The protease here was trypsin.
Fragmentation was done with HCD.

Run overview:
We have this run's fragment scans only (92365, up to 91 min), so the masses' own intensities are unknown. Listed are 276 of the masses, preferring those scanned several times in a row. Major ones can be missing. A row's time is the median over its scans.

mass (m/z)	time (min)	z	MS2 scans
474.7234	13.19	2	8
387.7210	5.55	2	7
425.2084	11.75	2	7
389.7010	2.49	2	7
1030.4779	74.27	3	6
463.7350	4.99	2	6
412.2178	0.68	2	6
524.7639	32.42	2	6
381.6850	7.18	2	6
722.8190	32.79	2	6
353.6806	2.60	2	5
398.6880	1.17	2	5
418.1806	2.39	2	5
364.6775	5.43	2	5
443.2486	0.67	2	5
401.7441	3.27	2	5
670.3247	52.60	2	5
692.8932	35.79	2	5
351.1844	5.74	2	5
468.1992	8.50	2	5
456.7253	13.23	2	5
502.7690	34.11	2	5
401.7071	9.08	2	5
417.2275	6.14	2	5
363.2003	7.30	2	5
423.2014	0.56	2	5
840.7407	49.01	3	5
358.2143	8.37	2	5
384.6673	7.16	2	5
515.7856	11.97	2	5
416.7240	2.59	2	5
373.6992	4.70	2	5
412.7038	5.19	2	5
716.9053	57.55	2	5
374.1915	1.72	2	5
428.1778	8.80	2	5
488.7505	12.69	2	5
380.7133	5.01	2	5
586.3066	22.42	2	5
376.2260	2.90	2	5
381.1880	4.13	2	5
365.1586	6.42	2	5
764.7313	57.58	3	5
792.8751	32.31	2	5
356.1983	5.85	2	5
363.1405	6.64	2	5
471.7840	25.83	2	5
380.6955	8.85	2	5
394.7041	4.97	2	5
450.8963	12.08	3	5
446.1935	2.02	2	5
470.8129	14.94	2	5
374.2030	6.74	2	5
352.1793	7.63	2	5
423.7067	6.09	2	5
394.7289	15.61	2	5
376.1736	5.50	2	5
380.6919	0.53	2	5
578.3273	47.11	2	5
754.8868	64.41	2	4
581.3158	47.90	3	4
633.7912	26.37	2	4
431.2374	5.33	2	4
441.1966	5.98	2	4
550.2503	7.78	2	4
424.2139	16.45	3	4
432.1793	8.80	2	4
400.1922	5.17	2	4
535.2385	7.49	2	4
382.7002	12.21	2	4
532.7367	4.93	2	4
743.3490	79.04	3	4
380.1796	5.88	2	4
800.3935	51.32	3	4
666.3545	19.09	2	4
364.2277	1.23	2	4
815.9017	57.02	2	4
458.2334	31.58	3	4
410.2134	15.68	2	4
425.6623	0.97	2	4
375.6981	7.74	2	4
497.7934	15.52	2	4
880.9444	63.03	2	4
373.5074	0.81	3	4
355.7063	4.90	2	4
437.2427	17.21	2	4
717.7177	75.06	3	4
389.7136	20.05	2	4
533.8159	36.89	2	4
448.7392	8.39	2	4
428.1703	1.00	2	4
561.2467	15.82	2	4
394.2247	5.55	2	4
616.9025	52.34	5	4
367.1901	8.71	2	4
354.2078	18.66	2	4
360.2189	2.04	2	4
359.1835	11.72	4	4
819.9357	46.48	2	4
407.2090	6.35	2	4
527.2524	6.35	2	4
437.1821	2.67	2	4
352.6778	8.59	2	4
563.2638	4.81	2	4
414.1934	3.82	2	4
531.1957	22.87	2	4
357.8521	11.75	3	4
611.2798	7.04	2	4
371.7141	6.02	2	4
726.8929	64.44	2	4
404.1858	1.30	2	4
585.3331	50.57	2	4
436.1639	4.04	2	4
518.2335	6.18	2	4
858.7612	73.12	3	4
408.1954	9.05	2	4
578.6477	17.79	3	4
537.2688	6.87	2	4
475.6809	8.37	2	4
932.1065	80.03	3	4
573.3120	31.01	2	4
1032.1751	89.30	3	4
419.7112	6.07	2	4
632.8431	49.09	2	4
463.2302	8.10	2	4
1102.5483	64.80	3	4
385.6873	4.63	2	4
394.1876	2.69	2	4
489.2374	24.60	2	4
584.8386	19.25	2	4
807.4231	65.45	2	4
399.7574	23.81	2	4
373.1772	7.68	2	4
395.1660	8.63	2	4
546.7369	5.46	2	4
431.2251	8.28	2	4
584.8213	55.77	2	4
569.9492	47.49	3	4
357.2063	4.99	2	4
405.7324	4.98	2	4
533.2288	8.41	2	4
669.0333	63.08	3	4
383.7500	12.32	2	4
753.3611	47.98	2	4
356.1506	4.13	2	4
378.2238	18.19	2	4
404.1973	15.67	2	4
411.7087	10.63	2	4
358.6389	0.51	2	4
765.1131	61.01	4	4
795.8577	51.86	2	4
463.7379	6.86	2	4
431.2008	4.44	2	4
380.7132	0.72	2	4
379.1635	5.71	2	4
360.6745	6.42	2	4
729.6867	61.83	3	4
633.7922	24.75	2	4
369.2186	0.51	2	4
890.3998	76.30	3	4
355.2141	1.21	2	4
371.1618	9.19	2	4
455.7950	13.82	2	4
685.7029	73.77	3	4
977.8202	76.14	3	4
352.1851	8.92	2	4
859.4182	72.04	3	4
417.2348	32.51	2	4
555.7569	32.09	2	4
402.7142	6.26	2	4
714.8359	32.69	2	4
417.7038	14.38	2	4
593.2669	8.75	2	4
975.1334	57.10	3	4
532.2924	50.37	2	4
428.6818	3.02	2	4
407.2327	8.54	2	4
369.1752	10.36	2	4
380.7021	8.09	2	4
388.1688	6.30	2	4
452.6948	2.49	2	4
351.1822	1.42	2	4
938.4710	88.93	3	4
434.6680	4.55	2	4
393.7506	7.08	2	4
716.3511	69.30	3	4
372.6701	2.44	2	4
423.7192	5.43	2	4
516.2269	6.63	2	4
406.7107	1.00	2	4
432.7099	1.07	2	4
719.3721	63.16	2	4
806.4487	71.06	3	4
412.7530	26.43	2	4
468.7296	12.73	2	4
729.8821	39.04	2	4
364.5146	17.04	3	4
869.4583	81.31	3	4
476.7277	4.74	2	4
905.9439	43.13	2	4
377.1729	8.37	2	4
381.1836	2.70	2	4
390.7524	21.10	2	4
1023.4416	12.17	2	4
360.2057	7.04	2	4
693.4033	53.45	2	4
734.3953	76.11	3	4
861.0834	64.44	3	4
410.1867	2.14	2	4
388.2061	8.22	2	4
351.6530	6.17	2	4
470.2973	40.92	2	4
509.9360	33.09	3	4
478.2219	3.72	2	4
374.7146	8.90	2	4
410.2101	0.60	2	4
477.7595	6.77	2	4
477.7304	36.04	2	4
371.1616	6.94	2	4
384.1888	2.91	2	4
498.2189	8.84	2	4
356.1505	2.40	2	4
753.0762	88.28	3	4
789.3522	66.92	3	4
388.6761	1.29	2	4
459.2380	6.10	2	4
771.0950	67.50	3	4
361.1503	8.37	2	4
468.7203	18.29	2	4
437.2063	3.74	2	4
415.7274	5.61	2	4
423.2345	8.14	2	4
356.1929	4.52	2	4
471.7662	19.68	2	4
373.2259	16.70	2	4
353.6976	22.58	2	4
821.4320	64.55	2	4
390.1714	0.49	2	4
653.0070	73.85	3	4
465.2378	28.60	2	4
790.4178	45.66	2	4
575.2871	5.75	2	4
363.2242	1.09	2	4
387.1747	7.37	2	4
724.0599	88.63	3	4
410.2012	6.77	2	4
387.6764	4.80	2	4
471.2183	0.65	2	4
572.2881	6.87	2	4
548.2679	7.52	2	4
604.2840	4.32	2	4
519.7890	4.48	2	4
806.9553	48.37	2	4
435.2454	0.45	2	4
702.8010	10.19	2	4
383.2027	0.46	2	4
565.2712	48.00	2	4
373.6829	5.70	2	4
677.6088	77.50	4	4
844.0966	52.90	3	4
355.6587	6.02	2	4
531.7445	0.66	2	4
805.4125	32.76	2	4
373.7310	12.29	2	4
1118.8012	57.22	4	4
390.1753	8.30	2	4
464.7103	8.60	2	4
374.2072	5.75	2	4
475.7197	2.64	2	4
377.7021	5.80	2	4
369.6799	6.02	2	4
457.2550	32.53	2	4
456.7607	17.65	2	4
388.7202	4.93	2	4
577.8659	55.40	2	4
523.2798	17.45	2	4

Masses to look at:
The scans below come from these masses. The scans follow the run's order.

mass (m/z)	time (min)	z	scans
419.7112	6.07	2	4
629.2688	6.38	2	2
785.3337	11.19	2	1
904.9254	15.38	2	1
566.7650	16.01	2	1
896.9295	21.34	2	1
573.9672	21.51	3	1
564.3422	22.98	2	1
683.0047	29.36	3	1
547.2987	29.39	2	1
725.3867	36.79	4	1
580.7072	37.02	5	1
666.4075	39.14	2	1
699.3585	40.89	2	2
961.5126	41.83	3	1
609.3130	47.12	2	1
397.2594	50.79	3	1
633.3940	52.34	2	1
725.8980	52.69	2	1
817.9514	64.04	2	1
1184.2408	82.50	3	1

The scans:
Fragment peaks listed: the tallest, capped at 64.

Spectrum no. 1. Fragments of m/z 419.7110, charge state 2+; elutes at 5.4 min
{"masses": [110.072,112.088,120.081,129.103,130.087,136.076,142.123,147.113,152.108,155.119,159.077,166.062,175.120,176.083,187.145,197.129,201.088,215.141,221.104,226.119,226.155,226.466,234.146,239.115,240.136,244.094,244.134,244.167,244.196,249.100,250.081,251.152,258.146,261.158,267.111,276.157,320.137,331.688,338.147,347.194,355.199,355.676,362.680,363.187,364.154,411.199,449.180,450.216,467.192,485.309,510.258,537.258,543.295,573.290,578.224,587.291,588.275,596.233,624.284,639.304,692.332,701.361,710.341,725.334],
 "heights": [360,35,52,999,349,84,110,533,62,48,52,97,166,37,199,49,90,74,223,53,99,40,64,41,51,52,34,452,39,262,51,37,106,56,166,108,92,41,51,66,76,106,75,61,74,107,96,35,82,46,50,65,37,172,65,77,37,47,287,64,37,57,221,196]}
Peaks accounted for:
  147.11 y1
  276.16 y2
  363.19 y3
  450.22 y4
  537.26 y5
  624.28 y6
  725.33 y7
  215.14 b2
  129.10 y1-H2O
  130.09 y1-NH3
  258.15 y2-H2O
  197.13 b2-H2O
  187.15 a2
  411.20 prec-NH3^2+
Suggested sequence: LTSSSSEK
Estimated confidence: secure

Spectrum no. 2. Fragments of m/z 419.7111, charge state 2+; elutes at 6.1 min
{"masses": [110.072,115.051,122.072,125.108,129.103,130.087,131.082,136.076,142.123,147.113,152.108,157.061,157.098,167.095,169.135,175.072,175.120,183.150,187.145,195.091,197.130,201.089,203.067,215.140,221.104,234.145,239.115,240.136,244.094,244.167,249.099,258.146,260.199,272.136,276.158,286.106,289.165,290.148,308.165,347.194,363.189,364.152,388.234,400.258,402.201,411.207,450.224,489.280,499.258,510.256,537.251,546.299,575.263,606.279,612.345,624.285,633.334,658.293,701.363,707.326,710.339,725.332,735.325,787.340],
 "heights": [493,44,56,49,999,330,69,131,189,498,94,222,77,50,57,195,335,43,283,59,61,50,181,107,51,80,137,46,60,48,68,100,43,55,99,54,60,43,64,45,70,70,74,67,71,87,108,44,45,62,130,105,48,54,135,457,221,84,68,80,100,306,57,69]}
Same precursor as scan 1. The peaks in common include scan 1's b2, y1, y2, y3, y4, y5, y6 and y7.
Peaks accounted for:
  147.11 y1
  276.16 y2
  363.19 y3
  450.22 y4
  537.25 y5
  624.29 y6
  725.33 y7
  215.14 b2
  129.10 y1-H2O
  130.09 y1-NH3
  258.15 y2-H2O
  606.28 y6-H2O
  707.33 y7-H2O
  197.13 b2-H2O
  187.15 a2
Suggested sequence: LTSSSSEK
Estimated confidence: secure

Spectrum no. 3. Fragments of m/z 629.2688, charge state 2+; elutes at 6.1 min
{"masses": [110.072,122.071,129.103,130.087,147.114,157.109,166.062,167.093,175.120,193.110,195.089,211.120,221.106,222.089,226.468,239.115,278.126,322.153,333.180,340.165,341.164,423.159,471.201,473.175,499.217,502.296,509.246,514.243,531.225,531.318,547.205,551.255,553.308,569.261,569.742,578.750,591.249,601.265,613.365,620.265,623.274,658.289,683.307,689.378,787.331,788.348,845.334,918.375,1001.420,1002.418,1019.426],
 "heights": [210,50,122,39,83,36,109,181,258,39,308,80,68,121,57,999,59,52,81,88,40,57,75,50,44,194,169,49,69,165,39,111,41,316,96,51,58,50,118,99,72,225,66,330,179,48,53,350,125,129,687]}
Peaks accounted for:
  175.12 y1
  514.24 y4
  601.27 y5
  658.29 y6
  787.33 y7
  918.38 y8
  1019.43 y9
  578.75 y10^2+
  239.12 b2
  340.17 b3
  471.20 b4
  157.11 y1-H2O
  1001.42 y9-H2O
  569.74 y10-H2O^2+
  221.11 b2-H2O
  322.15 b3-H2O
  211.12 a2
  620.27 prec-H2O^2+
  110.07 imm(H)
  1002.42 y9-H2O isotope
Suggested sequence: THTMEGSSHDR
Estimated confidence: secure

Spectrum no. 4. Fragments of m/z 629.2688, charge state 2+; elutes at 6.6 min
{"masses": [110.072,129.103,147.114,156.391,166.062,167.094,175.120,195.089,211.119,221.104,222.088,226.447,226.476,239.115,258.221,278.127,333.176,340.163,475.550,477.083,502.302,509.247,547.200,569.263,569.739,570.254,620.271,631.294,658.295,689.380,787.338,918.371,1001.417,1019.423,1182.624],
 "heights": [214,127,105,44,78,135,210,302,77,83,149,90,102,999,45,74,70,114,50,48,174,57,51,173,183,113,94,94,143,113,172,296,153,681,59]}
Same precursor as scan 3. Recurring here: scan 3's b2, b3, y1, y6, y7, y8 and y9.
Peaks accounted for:
  175.12 y1
  658.30 y6
  787.34 y7
  918.37 y8
  1019.42 y9
  239.12 b2
  340.16 b3
  1001.42 y9-H2O
  569.74 y10-H2O^2+
  221.10 b2-H2O
  211.12 a2
  620.27 prec-H2O^2+
  110.07 imm(H)
Suggested sequence: THTMEGSSHDR
Estimated confidence: secure

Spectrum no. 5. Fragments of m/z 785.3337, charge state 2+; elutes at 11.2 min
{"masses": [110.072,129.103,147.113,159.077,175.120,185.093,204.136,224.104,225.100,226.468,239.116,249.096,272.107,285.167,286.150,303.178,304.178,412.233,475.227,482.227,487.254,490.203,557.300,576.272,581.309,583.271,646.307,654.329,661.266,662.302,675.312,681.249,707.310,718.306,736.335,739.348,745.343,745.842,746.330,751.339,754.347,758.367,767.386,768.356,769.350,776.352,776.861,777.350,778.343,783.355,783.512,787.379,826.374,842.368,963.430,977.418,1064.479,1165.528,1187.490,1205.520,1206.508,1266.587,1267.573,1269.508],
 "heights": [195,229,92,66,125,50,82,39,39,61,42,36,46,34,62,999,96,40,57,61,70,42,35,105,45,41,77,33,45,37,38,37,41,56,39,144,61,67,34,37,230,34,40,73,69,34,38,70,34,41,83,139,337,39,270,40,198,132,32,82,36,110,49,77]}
Peaks accounted for: -
Suggested sequence: unknown

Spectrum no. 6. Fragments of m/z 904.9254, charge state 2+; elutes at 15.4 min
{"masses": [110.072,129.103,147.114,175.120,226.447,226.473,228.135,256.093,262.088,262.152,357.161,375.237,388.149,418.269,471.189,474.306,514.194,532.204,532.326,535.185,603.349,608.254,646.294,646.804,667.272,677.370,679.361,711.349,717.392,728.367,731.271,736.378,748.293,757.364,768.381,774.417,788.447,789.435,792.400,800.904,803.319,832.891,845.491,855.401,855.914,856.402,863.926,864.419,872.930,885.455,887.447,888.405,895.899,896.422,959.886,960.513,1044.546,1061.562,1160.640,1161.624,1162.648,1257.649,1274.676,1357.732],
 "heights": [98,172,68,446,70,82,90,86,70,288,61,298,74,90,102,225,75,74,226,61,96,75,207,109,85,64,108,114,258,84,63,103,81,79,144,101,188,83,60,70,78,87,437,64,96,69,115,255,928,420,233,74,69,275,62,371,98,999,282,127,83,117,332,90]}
Peaks accounted for:
  175.12 y1
  262.15 y2
  375.24 y3
  474.31 y4
  603.35 y5
  717.39 y6
  845.49 y7
  960.51 y8
  1061.56 y9
  1160.64 y10
  1274.68 y11
  768.38 y13^2+
  388.15 b4
  535.19 b5
  748.29 b7
  1044.55 y9-NH3
  1257.65 y11-NH3
  736.38 y13-CH4SO^2+
  256.09 b3-H2O
  471.19 b5-CH4SO
  731.27 b7-NH3
  872.93 prec-CH4SO^2+
  896.42 prec-NH3^2+
  262.09 int. NM[Oxidation]
Suggested sequence: GSENM[Oxidation]NVTDKNEVISR
Estimated confidence: secure

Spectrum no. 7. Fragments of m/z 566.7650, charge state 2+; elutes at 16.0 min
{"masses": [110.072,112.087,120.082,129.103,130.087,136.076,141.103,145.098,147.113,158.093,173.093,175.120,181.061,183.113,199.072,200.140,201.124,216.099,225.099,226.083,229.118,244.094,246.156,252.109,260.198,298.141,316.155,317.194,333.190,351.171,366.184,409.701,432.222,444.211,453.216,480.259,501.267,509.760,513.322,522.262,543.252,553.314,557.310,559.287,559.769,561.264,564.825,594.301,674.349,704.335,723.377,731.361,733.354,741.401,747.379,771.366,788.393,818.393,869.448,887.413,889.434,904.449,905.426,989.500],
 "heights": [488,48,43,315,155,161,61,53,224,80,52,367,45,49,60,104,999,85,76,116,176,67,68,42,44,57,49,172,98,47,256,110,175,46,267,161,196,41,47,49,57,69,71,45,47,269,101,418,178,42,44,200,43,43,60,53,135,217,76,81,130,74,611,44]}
Peaks accounted for:
  175.12 y1
  246.16 y2
  317.19 y3
  432.22 y4
  561.26 y5
  674.35 y6
  788.39 y7
  889.43 y8
  244.09 b2
  158.09 y1-NH3
  543.25 y5-H2O
  771.37 y7-NH3
  226.08 b2-H2O
  216.10 a2
  112.09 imm(R-NH3)
Suggested sequence: ENTNLEDAAR
Estimated confidence: secure

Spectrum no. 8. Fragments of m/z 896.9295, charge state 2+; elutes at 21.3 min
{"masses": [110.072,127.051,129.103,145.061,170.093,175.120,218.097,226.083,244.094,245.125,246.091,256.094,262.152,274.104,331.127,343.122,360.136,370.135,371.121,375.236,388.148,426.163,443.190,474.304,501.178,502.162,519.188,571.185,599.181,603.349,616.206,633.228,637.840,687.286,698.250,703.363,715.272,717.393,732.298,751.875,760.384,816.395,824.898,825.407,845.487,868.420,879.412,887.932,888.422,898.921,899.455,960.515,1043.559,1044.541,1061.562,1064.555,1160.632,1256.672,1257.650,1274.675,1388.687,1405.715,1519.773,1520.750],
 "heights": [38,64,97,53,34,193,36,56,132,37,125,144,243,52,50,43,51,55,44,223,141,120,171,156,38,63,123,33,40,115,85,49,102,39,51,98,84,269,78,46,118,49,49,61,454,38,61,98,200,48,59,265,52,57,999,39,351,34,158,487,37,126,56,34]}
Against scan 6, the neutral mass is about 15.99 Da lighter. The peaks in common include that scan's y4, y5, y6, y7, y8, y9, y10 and y11. Shifted by that mass, divided by the ion's charge: scan 6's b5 to 519.19, b7 to 732.30, y13^2+ to 760.38.
Peaks accounted for:
  175.12 y1
  262.15 y2
  375.24 y3
  474.30 y4
  603.35 y5
  717.39 y6
  845.49 y7
  960.52 y8
  1061.56 y9
  1160.63 y10
  1274.68 y11
  637.84 y11^2+
  1405.72 y12
  703.36 y12^2+
  760.38 y13^2+
  824.90 y14^2+
  868.42 y15^2+
  145.06 b2
  274.10 b3
  388.15 b4
  519.19 b5
  633.23 b6
  732.30 b7
  245.13 y2-NH3
  1043.56 y9-H2O
  1044.54 y9-NH3
  1256.67 y11-H2O
  1257.65 y11-NH3
  1388.69 y12-NH3
  751.88 y13-NH3^2+
  816.40 y14-NH3^2+
  127.05 b2-H2O
  256.09 b3-H2O
  370.14 b4-H2O
  371.12 b4-NH3
  501.18 b5-H2O
  502.16 b5-NH3
  616.21 b6-NH3
  715.27 b7-NH3
  887.93 prec-H2O^2+
  888.42 prec-NH3^2+
  218.10 int. NM-CO
  226.08 int. EN-H2O
  244.09 int. EN
  246.09 int. NM
  331.13 int. SEN
  360.14 int. NMN
  825.41 y14^2+ isotope
Suggested sequence: GSENMNVTDKNEVISR
Estimated confidence: secure

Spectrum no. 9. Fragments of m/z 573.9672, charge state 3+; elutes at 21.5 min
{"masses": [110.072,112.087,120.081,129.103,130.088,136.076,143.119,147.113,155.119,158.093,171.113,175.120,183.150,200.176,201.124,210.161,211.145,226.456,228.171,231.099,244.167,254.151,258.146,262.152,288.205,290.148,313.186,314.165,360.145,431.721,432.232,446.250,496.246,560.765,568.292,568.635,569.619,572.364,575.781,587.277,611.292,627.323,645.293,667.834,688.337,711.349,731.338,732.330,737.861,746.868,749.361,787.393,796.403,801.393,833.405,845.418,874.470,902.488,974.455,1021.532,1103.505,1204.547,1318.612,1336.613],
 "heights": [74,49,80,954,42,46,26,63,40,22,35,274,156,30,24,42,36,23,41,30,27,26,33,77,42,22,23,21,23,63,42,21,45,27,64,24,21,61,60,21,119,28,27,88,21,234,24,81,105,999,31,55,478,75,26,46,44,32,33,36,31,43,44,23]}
Peaks accounted for:
  175.12 y1
  290.15 y2
  446.25 y3
  749.36 y6
  431.72 y7^2+
  496.25 y8^2+
  560.77 y9^2+
  611.29 y10^2+
  667.83 y11^2+
  711.35 y12^2+
  746.87 y13^2+
  796.40 y14^2+
  228.17 b2
  158.09 y1-NH3
  645.29 y5-NH3
  732.33 y6-NH3
  845.42 y7-NH3
  974.46 y8-NH3
  1103.51 y9-NH3
  1204.55 y10-NH3
  737.86 y13-H2O^2+
  787.39 y14-H2O^2+
  210.16 b2-H2O
  211.15 b2-NH3
  200.18 a2
  568.29 prec-NH3^3+
  143.12 int. VA-CO
  171.11 int. VA
  201.12 int. SL
  231.10 int. TE
  258.15 int. VAS
  360.15 int. TEE
  112.09 imm(R-NH3)
Suggested sequence: KVASLTEELSSERDR
Estimated confidence: secure

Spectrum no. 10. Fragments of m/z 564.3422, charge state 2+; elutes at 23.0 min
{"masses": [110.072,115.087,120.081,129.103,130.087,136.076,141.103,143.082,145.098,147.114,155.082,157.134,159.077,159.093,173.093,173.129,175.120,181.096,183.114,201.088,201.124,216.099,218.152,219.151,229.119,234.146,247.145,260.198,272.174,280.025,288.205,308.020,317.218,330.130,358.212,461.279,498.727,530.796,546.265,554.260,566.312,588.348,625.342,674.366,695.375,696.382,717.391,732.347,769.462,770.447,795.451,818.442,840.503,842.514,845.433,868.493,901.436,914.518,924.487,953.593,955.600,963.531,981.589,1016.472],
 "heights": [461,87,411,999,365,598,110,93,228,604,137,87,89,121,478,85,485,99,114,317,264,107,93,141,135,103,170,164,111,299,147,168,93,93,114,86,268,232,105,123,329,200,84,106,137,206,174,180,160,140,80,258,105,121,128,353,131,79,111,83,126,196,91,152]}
Peaks accounted for:
  147.11 y1
  260.20 y2
  842.51 y7
  955.60 y8
  173.09 b2
  868.49 b8
  129.10 y1-H2O
  130.09 y1-NH3
  155.08 b2-H2O
  145.10 a2
  840.50 a8
Suggested sequence: TALLRPSELK
Estimated confidence: probable

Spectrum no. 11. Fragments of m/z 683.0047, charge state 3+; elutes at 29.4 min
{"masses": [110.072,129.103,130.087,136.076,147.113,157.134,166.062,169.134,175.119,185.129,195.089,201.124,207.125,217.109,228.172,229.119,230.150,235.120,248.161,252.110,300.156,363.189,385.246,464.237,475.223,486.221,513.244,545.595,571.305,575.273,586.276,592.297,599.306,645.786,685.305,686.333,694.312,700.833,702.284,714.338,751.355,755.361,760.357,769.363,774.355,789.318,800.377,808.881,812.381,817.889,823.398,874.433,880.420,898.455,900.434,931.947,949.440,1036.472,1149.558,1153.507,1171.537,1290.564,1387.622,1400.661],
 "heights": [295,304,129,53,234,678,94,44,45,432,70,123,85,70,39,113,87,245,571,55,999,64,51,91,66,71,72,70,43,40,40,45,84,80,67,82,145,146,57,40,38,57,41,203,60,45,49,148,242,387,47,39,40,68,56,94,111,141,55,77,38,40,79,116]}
Peaks accounted for:
  147.11 y1
  248.16 y2
  363.19 y3
  464.24 y4
  592.30 y5
  755.36 y6
  812.38 y7
  949.44 y8
  475.22 y8^2+
  1036.47 y9
  1149.56 y10
  1400.66 y13
  700.83 y13^2+
  769.36 y14^2+
  817.89 y15^2+
  874.43 y16^2+
  931.95 y17^2+
  185.13 b2
  300.16 b3
  898.46 b9
  900.43 b17^2+
  129.10 y1-H2O
  130.09 y1-NH3
  230.15 y2-H2O
  760.36 y14-H2O^2+
  808.88 y15-H2O^2+
  157.13 a2
  195.09 int. HG
  201.12 int. LS
  207.13 int. PH-CO
  229.12 int. LD
  235.12 int. PH
  252.11 int. HGG
  486.22 int. PHGGH
  599.31 int. PHGGHL
  110.07 imm(H)
  136.08 imm(Y)
Suggested sequence: ALDLPHGGHLSHGYQTDTK
Estimated confidence: secure

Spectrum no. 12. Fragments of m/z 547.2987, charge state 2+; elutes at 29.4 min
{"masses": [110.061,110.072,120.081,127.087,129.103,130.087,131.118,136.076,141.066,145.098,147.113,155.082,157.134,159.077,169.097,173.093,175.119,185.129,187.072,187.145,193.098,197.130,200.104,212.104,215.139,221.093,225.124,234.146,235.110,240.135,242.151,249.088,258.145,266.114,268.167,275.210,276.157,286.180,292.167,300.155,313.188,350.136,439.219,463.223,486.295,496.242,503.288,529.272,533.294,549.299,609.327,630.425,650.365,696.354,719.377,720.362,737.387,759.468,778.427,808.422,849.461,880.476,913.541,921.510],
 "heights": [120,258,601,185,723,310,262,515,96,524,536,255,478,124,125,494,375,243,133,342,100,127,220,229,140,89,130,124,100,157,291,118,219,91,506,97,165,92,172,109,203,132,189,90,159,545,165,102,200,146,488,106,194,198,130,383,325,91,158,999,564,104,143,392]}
Peaks accounted for:
  147.11 y1
  276.16 y2
  439.22 y3
  496.24 y4
  609.33 y5
  737.39 y6
  808.42 y7
  921.51 y8
  173.09 b2
  286.18 b3
  129.10 y1-H2O
  130.09 y1-NH3
  258.15 y2-H2O
  719.38 y6-H2O
  720.36 y6-NH3
  155.08 b2-H2O
  268.17 b3-H2O
  145.10 a2
  157.13 int. LA-CO
  185.13 int. LA
  187.15 int. TL-CO
  193.10 int. GY-CO
  197.13 int. TL-H2O
  200.10 int. AQ
  215.14 int. TL
  221.09 int. GY
  242.15 int. QL
  313.19 int. LAQ
  350.14 int. GYE
  463.22 int. LGYE
  136.08 imm(Y)
Suggested sequence: ATLAQLGYEK
Estimated confidence: secure

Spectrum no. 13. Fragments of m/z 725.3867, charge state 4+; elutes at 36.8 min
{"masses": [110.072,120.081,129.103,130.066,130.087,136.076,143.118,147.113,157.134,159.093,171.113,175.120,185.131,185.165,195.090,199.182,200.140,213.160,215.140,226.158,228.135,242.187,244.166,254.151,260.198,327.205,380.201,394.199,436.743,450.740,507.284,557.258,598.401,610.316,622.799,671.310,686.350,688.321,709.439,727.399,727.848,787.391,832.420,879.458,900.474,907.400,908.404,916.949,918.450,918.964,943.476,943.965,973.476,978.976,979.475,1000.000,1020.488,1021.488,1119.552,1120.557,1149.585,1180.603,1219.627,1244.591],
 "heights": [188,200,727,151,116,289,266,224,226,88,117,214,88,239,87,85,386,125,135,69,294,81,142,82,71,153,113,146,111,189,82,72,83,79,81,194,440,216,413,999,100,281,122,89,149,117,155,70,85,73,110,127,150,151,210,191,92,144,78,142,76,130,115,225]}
Peaks accounted for:
  147.11 y1
  244.17 y2
  686.35 y7
  1244.59 y12
  622.80 y12^2+
  943.48 y18^2+
  185.13 b2
  688.32 b6
  787.39 b7
  394.20 b7^2+
  900.47 b8
  450.74 b8^2+
  507.28 b9^2+
  129.10 y1-H2O
  130.09 y1-NH3
  226.16 y2-H2O
  1180.60 y12-CH4SO
  157.13 a2
  110.07 imm(H)
Suggested sequence: ALNDHHVLLEGTLLKPNM[Oxidation]VTPGSNSPK
Estimated confidence: probable

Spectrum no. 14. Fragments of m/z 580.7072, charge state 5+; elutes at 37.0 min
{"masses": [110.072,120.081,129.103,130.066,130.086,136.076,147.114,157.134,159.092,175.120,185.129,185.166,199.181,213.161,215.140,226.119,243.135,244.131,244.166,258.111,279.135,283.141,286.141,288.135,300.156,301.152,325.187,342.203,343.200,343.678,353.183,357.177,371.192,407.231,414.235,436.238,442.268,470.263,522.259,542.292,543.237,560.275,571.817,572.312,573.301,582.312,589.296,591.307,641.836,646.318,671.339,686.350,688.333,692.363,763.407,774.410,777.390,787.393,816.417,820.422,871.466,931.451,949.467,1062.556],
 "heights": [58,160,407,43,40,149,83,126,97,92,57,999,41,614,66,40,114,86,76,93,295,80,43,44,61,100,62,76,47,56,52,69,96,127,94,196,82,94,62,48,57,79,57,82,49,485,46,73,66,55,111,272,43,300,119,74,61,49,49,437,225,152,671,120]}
Peaks accounted for:
  147.11 y1
  244.17 y2
  589.30 y6
  686.35 y7
  343.68 y7^2+
  787.39 y8
  185.13 b2
  300.16 b3
  129.10 y1-H2O
  130.09 y1-NH3
  157.13 a2
  110.07 imm(H)
Suggested sequence: ALN[Deamidated]DHHVLLEGTLLKPNM[Oxidation]VTPGSNSPK
Estimated confidence: outside chance
Not ruled out: ALNDHHVLLEGTLLKPNM[Oxidation]VTPGSNSPK selected as M+1 (outside chance); ALNDHHVLLEGTLLKPN[Deamidated]M[Oxidation]VTPGSNSPK (outside chance)
Deamidation and a 13C precursor both add about 1 Da.

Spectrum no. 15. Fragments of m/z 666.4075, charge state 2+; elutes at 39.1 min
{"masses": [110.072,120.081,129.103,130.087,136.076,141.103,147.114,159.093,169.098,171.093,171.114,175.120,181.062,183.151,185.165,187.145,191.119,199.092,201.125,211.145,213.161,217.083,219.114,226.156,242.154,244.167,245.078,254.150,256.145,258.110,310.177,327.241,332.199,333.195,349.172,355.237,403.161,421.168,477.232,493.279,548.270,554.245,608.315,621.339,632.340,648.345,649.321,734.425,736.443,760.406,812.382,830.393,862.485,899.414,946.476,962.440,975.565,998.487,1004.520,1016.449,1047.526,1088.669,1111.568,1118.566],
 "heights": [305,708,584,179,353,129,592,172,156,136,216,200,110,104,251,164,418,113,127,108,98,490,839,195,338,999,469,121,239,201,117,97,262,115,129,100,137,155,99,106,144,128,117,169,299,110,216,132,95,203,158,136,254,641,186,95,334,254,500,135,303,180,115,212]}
Peaks accounted for:
  147.11 y1
  244.17 y2
  736.44 y6
  171.11 b2
  242.15 b3
  355.24 b4
  862.49 b8
  975.57 b9
  1088.67 b10
  129.10 y1-H2O
  130.09 y1-NH3
  226.16 y2-H2O
  327.24 a4
  493.28 int. HELI
  110.07 imm(H)
Suggested sequence: LGALLQHELIPK
Estimated confidence: secure
Probable second peptide in the scan: FALVSYTAQSDK [z=2] - b2 219.11, b3 332.20, y3 349.17, y4 477.23, y5 548.27, y6 649.32, y7 812.38, y8 899.41, y9 998.49, y10 1111.57

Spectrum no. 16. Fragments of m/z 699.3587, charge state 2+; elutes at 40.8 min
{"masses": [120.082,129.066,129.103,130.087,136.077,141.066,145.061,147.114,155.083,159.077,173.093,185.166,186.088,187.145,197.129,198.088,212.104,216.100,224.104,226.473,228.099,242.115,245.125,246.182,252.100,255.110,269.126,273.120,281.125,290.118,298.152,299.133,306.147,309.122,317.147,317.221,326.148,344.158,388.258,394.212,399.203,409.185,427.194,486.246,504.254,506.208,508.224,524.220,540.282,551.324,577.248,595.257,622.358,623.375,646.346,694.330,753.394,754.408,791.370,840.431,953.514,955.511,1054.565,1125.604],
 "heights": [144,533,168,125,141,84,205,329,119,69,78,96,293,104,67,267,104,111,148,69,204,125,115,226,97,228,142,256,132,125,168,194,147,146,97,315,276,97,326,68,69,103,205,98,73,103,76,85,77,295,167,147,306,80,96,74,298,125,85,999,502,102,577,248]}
Peaks accounted for:
  147.11 y1
  246.18 y2
  317.22 y3
  388.26 y4
  551.32 y5
  622.36 y6
  753.39 y7
  840.43 y8
  953.51 y9
  1054.57 y10
  1125.60 y11
  129.07 b2
  186.09 b3
  273.12 b4
  344.16 b5
  129.10 y1-H2O
  130.09 y1-NH3
  255.11 b4-H2O
  326.15 b5-H2O
  427.19 b6-H2O
  540.28 b7-H2O
  245.13 a4
  141.07 int. SA-H2O
  145.06 int. GS
  155.08 int. AT-H2O
  159.08 int. SA
  173.09 int. AT
  198.09 int. AGS-H2O
  216.10 int. AGS
  290.12 int. SMA
  306.15 int. AYA
  317.15 int. GSAT
  136.08 imm(Y)
Suggested sequence: GAGSATLSMAYAAVK
Estimated confidence: secure

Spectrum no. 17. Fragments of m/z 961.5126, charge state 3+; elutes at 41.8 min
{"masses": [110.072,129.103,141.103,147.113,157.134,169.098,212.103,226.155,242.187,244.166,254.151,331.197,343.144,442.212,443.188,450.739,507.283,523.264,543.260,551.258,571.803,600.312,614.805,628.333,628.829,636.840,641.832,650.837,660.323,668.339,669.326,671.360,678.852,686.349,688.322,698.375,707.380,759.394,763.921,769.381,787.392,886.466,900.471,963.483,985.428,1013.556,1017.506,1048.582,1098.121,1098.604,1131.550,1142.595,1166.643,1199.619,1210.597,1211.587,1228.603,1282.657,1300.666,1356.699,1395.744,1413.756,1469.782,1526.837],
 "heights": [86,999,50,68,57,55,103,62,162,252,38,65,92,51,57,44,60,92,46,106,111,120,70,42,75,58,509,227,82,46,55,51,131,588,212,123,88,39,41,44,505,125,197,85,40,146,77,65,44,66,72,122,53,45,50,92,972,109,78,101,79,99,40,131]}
Compared with scan 13, this peptide measures about 16.00 Da lighter. The peaks in common include scan 13's b6, b7, b8, b8^2+, b9^2+, y1, y2 and y7. Shifted by that mass, divided by the ion's charge: scan 13's y12 to 1228.60, y12^2+ to 614.81.
Peaks accounted for:
  147.11 y1
  244.17 y2
  331.20 y3
  686.35 y7
  886.47 y9
  1017.51 y10
  1131.55 y11
  1228.60 y12
  614.81 y12^2+
  1356.70 y13
  678.85 y13^2+
  1469.78 y14
  1098.12 y21^2+
  1166.64 y22^2+
  551.26 b5
  688.32 b6
  787.39 b7
  900.47 b8
  450.74 b8^2+
  1013.56 b9
  507.28 b9^2+
  1142.60 b10
  571.80 b10^2+
  1199.62 b11
  600.31 b11^2+
  1300.67 b12
  650.84 b12^2+
  1413.76 b13
  707.38 b13^2+
  1526.84 b14
  763.92 b14^2+
  1048.58 b19^2+
  129.10 y1-H2O
  226.16 y2-H2O
  668.34 y7-H2O
  669.33 y7-NH3
  1210.60 y12-H2O
  1211.59 y12-NH3
  769.38 b7-H2O
  1282.66 b12-H2O
  641.83 b12-H2O^2+
  1395.74 b13-H2O
  698.38 b13-H2O^2+
  157.13 a2
  523.26 a5
  660.32 a6
  759.39 a7
  212.10 int. PN
  242.19 int. LK
  343.14 int. PNM
  442.21 int. PNMV
  443.19 int. PGSNS
  543.26 int. PNMVT
  110.07 imm(H)
Suggested sequence: ALNDHHVLLEGTLLKPNMVTPGSNSPK
Estimated confidence: secure

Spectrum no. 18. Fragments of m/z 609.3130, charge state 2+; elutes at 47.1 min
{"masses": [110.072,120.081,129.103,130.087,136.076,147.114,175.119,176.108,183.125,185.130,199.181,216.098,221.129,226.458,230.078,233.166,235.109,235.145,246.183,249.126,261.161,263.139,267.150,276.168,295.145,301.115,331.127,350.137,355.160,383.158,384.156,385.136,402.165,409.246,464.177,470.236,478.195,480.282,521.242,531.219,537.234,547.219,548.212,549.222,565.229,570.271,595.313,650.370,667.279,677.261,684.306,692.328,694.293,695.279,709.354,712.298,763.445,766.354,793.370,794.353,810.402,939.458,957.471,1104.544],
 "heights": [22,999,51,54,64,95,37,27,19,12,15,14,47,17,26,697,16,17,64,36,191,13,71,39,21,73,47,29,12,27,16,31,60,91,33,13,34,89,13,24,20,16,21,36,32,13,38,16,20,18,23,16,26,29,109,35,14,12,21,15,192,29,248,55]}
Peaks accounted for:
  147.11 y1
  246.18 y2
  409.25 y3
  480.28 y4
  595.31 y5
  709.35 y6
  810.40 y7
  957.47 y8
  1104.54 y9
  261.16 b2
  129.10 y1-H2O
  130.09 y1-NH3
  692.33 y6-NH3
  793.37 y7-NH3
  939.46 y8-H2O
  470.24 y8-H2O^2+
  233.17 a2
  216.10 int. TN
  221.13 int. FT-CO
  230.08 int. ND
  235.11 int. AY
  235.15 int. YV-CO
  249.13 int. FT
  263.14 int. YV
  267.15 int. FF-CO
  295.15 int. FF
  301.12 int. NDA
  331.13 int. TND
  350.14 int. DAY
  402.17 int. TNDA
  464.18 int. NDAY
  478.20 int. FTND
  120.08 imm(F)
  136.08 imm(Y)
Suggested sequence: LFFTNDAYVK
Estimated confidence: secure

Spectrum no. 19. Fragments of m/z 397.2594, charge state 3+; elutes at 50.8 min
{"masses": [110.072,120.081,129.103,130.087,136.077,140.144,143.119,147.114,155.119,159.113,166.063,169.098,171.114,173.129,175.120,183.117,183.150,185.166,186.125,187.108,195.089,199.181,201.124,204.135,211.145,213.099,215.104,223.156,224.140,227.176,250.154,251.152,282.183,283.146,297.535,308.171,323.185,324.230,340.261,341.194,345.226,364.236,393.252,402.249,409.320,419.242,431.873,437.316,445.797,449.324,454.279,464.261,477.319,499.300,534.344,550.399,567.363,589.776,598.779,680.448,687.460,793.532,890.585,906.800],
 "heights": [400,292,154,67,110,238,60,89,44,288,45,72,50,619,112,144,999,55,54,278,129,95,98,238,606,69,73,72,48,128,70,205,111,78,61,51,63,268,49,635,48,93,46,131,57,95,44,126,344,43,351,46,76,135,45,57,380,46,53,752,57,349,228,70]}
Peaks accounted for:
  147.11 y1
  204.14 y2
  341.19 y3
  454.28 y4
  567.36 y5
  680.45 y6
  793.53 y7
  890.59 y8
  445.80 y8^2+
  297.54 y8^3+
  364.24 y10^3+
  187.11 b2
  129.10 y1-H2O
  130.09 y1-NH3
  186.13 y2-H2O
  323.19 y3-H2O
  169.10 b2-H2O
  282.18 b3-H2O
  159.11 a2
  173.13 int. SL-CO
  183.15 int. LP-CO
  195.09 int. HG
  199.18 int. LL-CO
  201.12 int. SL
  211.15 int. LP
  223.16 int. LH-CO
  227.18 int. LL
  251.15 int. LH
  308.17 int. LHG
  324.23 int. LPL
  340.26 int. LLI
  437.32 int. LPLL
  477.32 int. LILH
  550.40 int. PLLIL
  687.46 int. PLLILH
  110.07 imm(H)
Suggested sequence: VSLPLLILHGK
Estimated confidence: secure

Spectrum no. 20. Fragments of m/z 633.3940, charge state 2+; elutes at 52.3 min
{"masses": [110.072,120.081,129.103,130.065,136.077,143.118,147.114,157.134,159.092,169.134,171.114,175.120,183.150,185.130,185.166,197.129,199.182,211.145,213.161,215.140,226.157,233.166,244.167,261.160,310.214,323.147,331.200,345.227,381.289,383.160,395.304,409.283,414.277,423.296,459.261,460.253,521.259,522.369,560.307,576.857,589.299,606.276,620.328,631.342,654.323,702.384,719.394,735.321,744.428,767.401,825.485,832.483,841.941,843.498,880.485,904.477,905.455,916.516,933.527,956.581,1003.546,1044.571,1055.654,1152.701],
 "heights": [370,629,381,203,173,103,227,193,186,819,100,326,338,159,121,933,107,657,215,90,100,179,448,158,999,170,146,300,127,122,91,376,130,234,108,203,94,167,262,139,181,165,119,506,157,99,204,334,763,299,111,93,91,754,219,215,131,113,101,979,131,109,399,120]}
Peaks accounted for:
  147.11 y1
  244.17 y2
  331.20 y3
  459.26 y5
  560.31 y6
  631.34 y7
  744.43 y8
  843.50 y9
  956.58 y10
  1055.65 y11
  1152.70 y12
  576.86 y12^2+
  211.15 b2
  310.21 b3
  423.30 b4
  522.37 b5
  129.10 y1-H2O
  226.16 y2-H2O
  825.49 y9-H2O
  183.15 a2
  395.30 a4
  157.13 int. LA-CO
  169.13 int. PV-CO
  185.13 int. LA
  185.17 int. VL-CO
  197.13 int. PV
  213.16 int. VL
  409.28 int. PVLV
Suggested sequence: IPVLVLATAGSPK
Estimated confidence: secure

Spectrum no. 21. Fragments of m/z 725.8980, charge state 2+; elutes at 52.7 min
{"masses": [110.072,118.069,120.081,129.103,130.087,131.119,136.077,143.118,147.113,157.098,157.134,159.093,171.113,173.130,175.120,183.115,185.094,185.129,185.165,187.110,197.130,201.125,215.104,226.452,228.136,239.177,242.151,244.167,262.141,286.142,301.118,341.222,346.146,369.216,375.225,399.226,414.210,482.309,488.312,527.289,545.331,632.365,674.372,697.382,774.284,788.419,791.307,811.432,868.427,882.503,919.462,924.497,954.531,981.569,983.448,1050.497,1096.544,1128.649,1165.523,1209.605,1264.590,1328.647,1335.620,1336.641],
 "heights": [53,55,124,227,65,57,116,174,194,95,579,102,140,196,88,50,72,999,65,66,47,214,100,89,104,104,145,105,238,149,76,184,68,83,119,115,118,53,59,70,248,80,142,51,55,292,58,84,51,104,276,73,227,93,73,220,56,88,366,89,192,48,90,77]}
Peaks accounted for:
  147.11 y1
  244.17 y2
  341.22 y3
  228.14 b2
  414.21 b3
  527.29 b4
  924.50 b7
  129.10 y1-H2O
  130.09 y1-NH3
  110.07 imm(H)
  120.08 imm(F)
  159.09 imm(W)
Suggested sequence: LNWLLHFGEPPK
Estimated confidence: probable

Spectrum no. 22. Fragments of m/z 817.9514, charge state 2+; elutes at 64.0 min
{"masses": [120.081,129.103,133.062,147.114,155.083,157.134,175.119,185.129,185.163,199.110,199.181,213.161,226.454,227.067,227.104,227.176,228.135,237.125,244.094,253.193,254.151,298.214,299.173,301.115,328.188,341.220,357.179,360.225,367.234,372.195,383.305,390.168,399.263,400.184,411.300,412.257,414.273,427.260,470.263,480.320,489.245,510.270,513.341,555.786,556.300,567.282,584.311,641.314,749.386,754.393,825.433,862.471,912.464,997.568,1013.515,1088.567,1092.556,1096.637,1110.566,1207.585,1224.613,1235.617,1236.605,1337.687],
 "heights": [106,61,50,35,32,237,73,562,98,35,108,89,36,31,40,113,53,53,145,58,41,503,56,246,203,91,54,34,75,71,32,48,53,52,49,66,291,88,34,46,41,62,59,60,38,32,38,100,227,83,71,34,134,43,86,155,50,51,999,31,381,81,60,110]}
Peaks accounted for:
  175.12 y1
  510.27 y4
  641.31 y5
  754.39 y6
  825.43 y7
  912.46 y8
  1013.52 y9
  1110.57 y10
  555.79 y10^2+
  1224.61 y11
  1337.69 y12
  185.13 b2
  298.21 b3
  411.30 b4
  1092.56 y10-H2O
  1207.59 y11-NH3
  157.13 a2
  383.31 a4
  199.11 int. PT
  199.18 int. IL-CO
  227.18 int. IL
  228.14 int. LN
  341.22 int. LLN
  357.18 int. PTSA
  400.18 int. NPTS
  470.26 int. PTSAI
Suggested sequence: AILLNPTSAIMYATR
Estimated confidence: secure
Probable second peptide in the scan: IVDVLVEQNIVPGIK [z=2] - y1 147.11, b2 213.16, b3 328.19, y4 414.27, b4 427.26, y5 513.34, y9 997.57, y10 1096.64

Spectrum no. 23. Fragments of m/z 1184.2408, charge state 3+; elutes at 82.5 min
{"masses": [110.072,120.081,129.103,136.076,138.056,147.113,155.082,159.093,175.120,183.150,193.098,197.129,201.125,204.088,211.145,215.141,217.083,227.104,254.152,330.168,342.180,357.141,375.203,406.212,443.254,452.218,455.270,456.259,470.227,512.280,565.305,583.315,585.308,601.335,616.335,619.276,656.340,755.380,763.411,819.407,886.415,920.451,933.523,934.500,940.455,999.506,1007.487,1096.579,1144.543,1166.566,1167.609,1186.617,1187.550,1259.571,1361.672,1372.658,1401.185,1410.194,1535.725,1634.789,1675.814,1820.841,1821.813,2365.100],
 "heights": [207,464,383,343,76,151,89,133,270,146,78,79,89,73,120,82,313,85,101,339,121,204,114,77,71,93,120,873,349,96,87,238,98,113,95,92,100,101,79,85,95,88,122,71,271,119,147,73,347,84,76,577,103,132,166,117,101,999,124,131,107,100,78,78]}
Peaks accounted for:
  175.12 y1
  456.26 y4
  585.31 y5
  656.34 y6
  819.41 y7
  920.45 y8
  1007.49 y9
  1144.54 y10
  1259.57 y11
  1372.66 y12
  1535.73 y13
  1634.79 y14
  1820.84 y16
  2365.10 y22
  1410.19 y26^2+
  217.08 b2
  330.17 b3
  443.25 b4
  1186.62 b11
  342.18 y3-NH3
  452.22 y8-NH3^2+
  1401.19 y26-H2O^2+
  512.28 b5-H2O
  583.32 b6-H2O
  201.13 int. LS
  227.10 int. EP
  375.20 int. FLGG
  455.27 int. PPFL
  110.07 imm(H)
  120.08 imm(F)
  136.08 imm(Y)
Suggested sequence: SEILSAMPPFLGGGEMIADVYLDHSTYAEPPSR
Estimated confidence: probable

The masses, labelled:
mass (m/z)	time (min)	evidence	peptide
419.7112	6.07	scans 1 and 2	LTSSSSEK
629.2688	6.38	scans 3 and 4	THTMEGSSHDR
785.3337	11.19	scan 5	not assigned
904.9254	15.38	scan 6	GSENM[Oxidation]NVTDKNEVISR
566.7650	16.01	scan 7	ENTNLEDAAR
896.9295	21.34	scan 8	GSENMNVTDKNEVISR
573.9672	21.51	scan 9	KVASLTEELSSERDR
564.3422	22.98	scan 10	TALLRPSELK
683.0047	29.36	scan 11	ALDLPHGGHLSHGYQTDTK
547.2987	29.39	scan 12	ATLAQLGYEK
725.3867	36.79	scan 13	ALNDHHVLLEGTLLKPNM[Oxidation]VTPGSNSPK
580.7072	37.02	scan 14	ALN[Deamidated]DHHVLLEGTLLKPNM[Oxidation]VTPGSNSPK (only a guess)
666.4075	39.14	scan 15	LGALLQHELIPK
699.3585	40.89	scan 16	GAGSATLSMAYAAVK
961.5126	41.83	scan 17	ALNDHHVLLEGTLLKPNMVTPGSNSPK
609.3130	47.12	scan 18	LFFTNDAYVK
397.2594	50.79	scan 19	VSLPLLILHGK
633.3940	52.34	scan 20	IPVLVLATAGSPK
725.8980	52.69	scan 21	LNWLLHFGEPPK
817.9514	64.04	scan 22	AILLNPTSAIMYATR
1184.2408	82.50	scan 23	SEILSAMPPFLGGGEMIADVYLDHSTYAEPPSR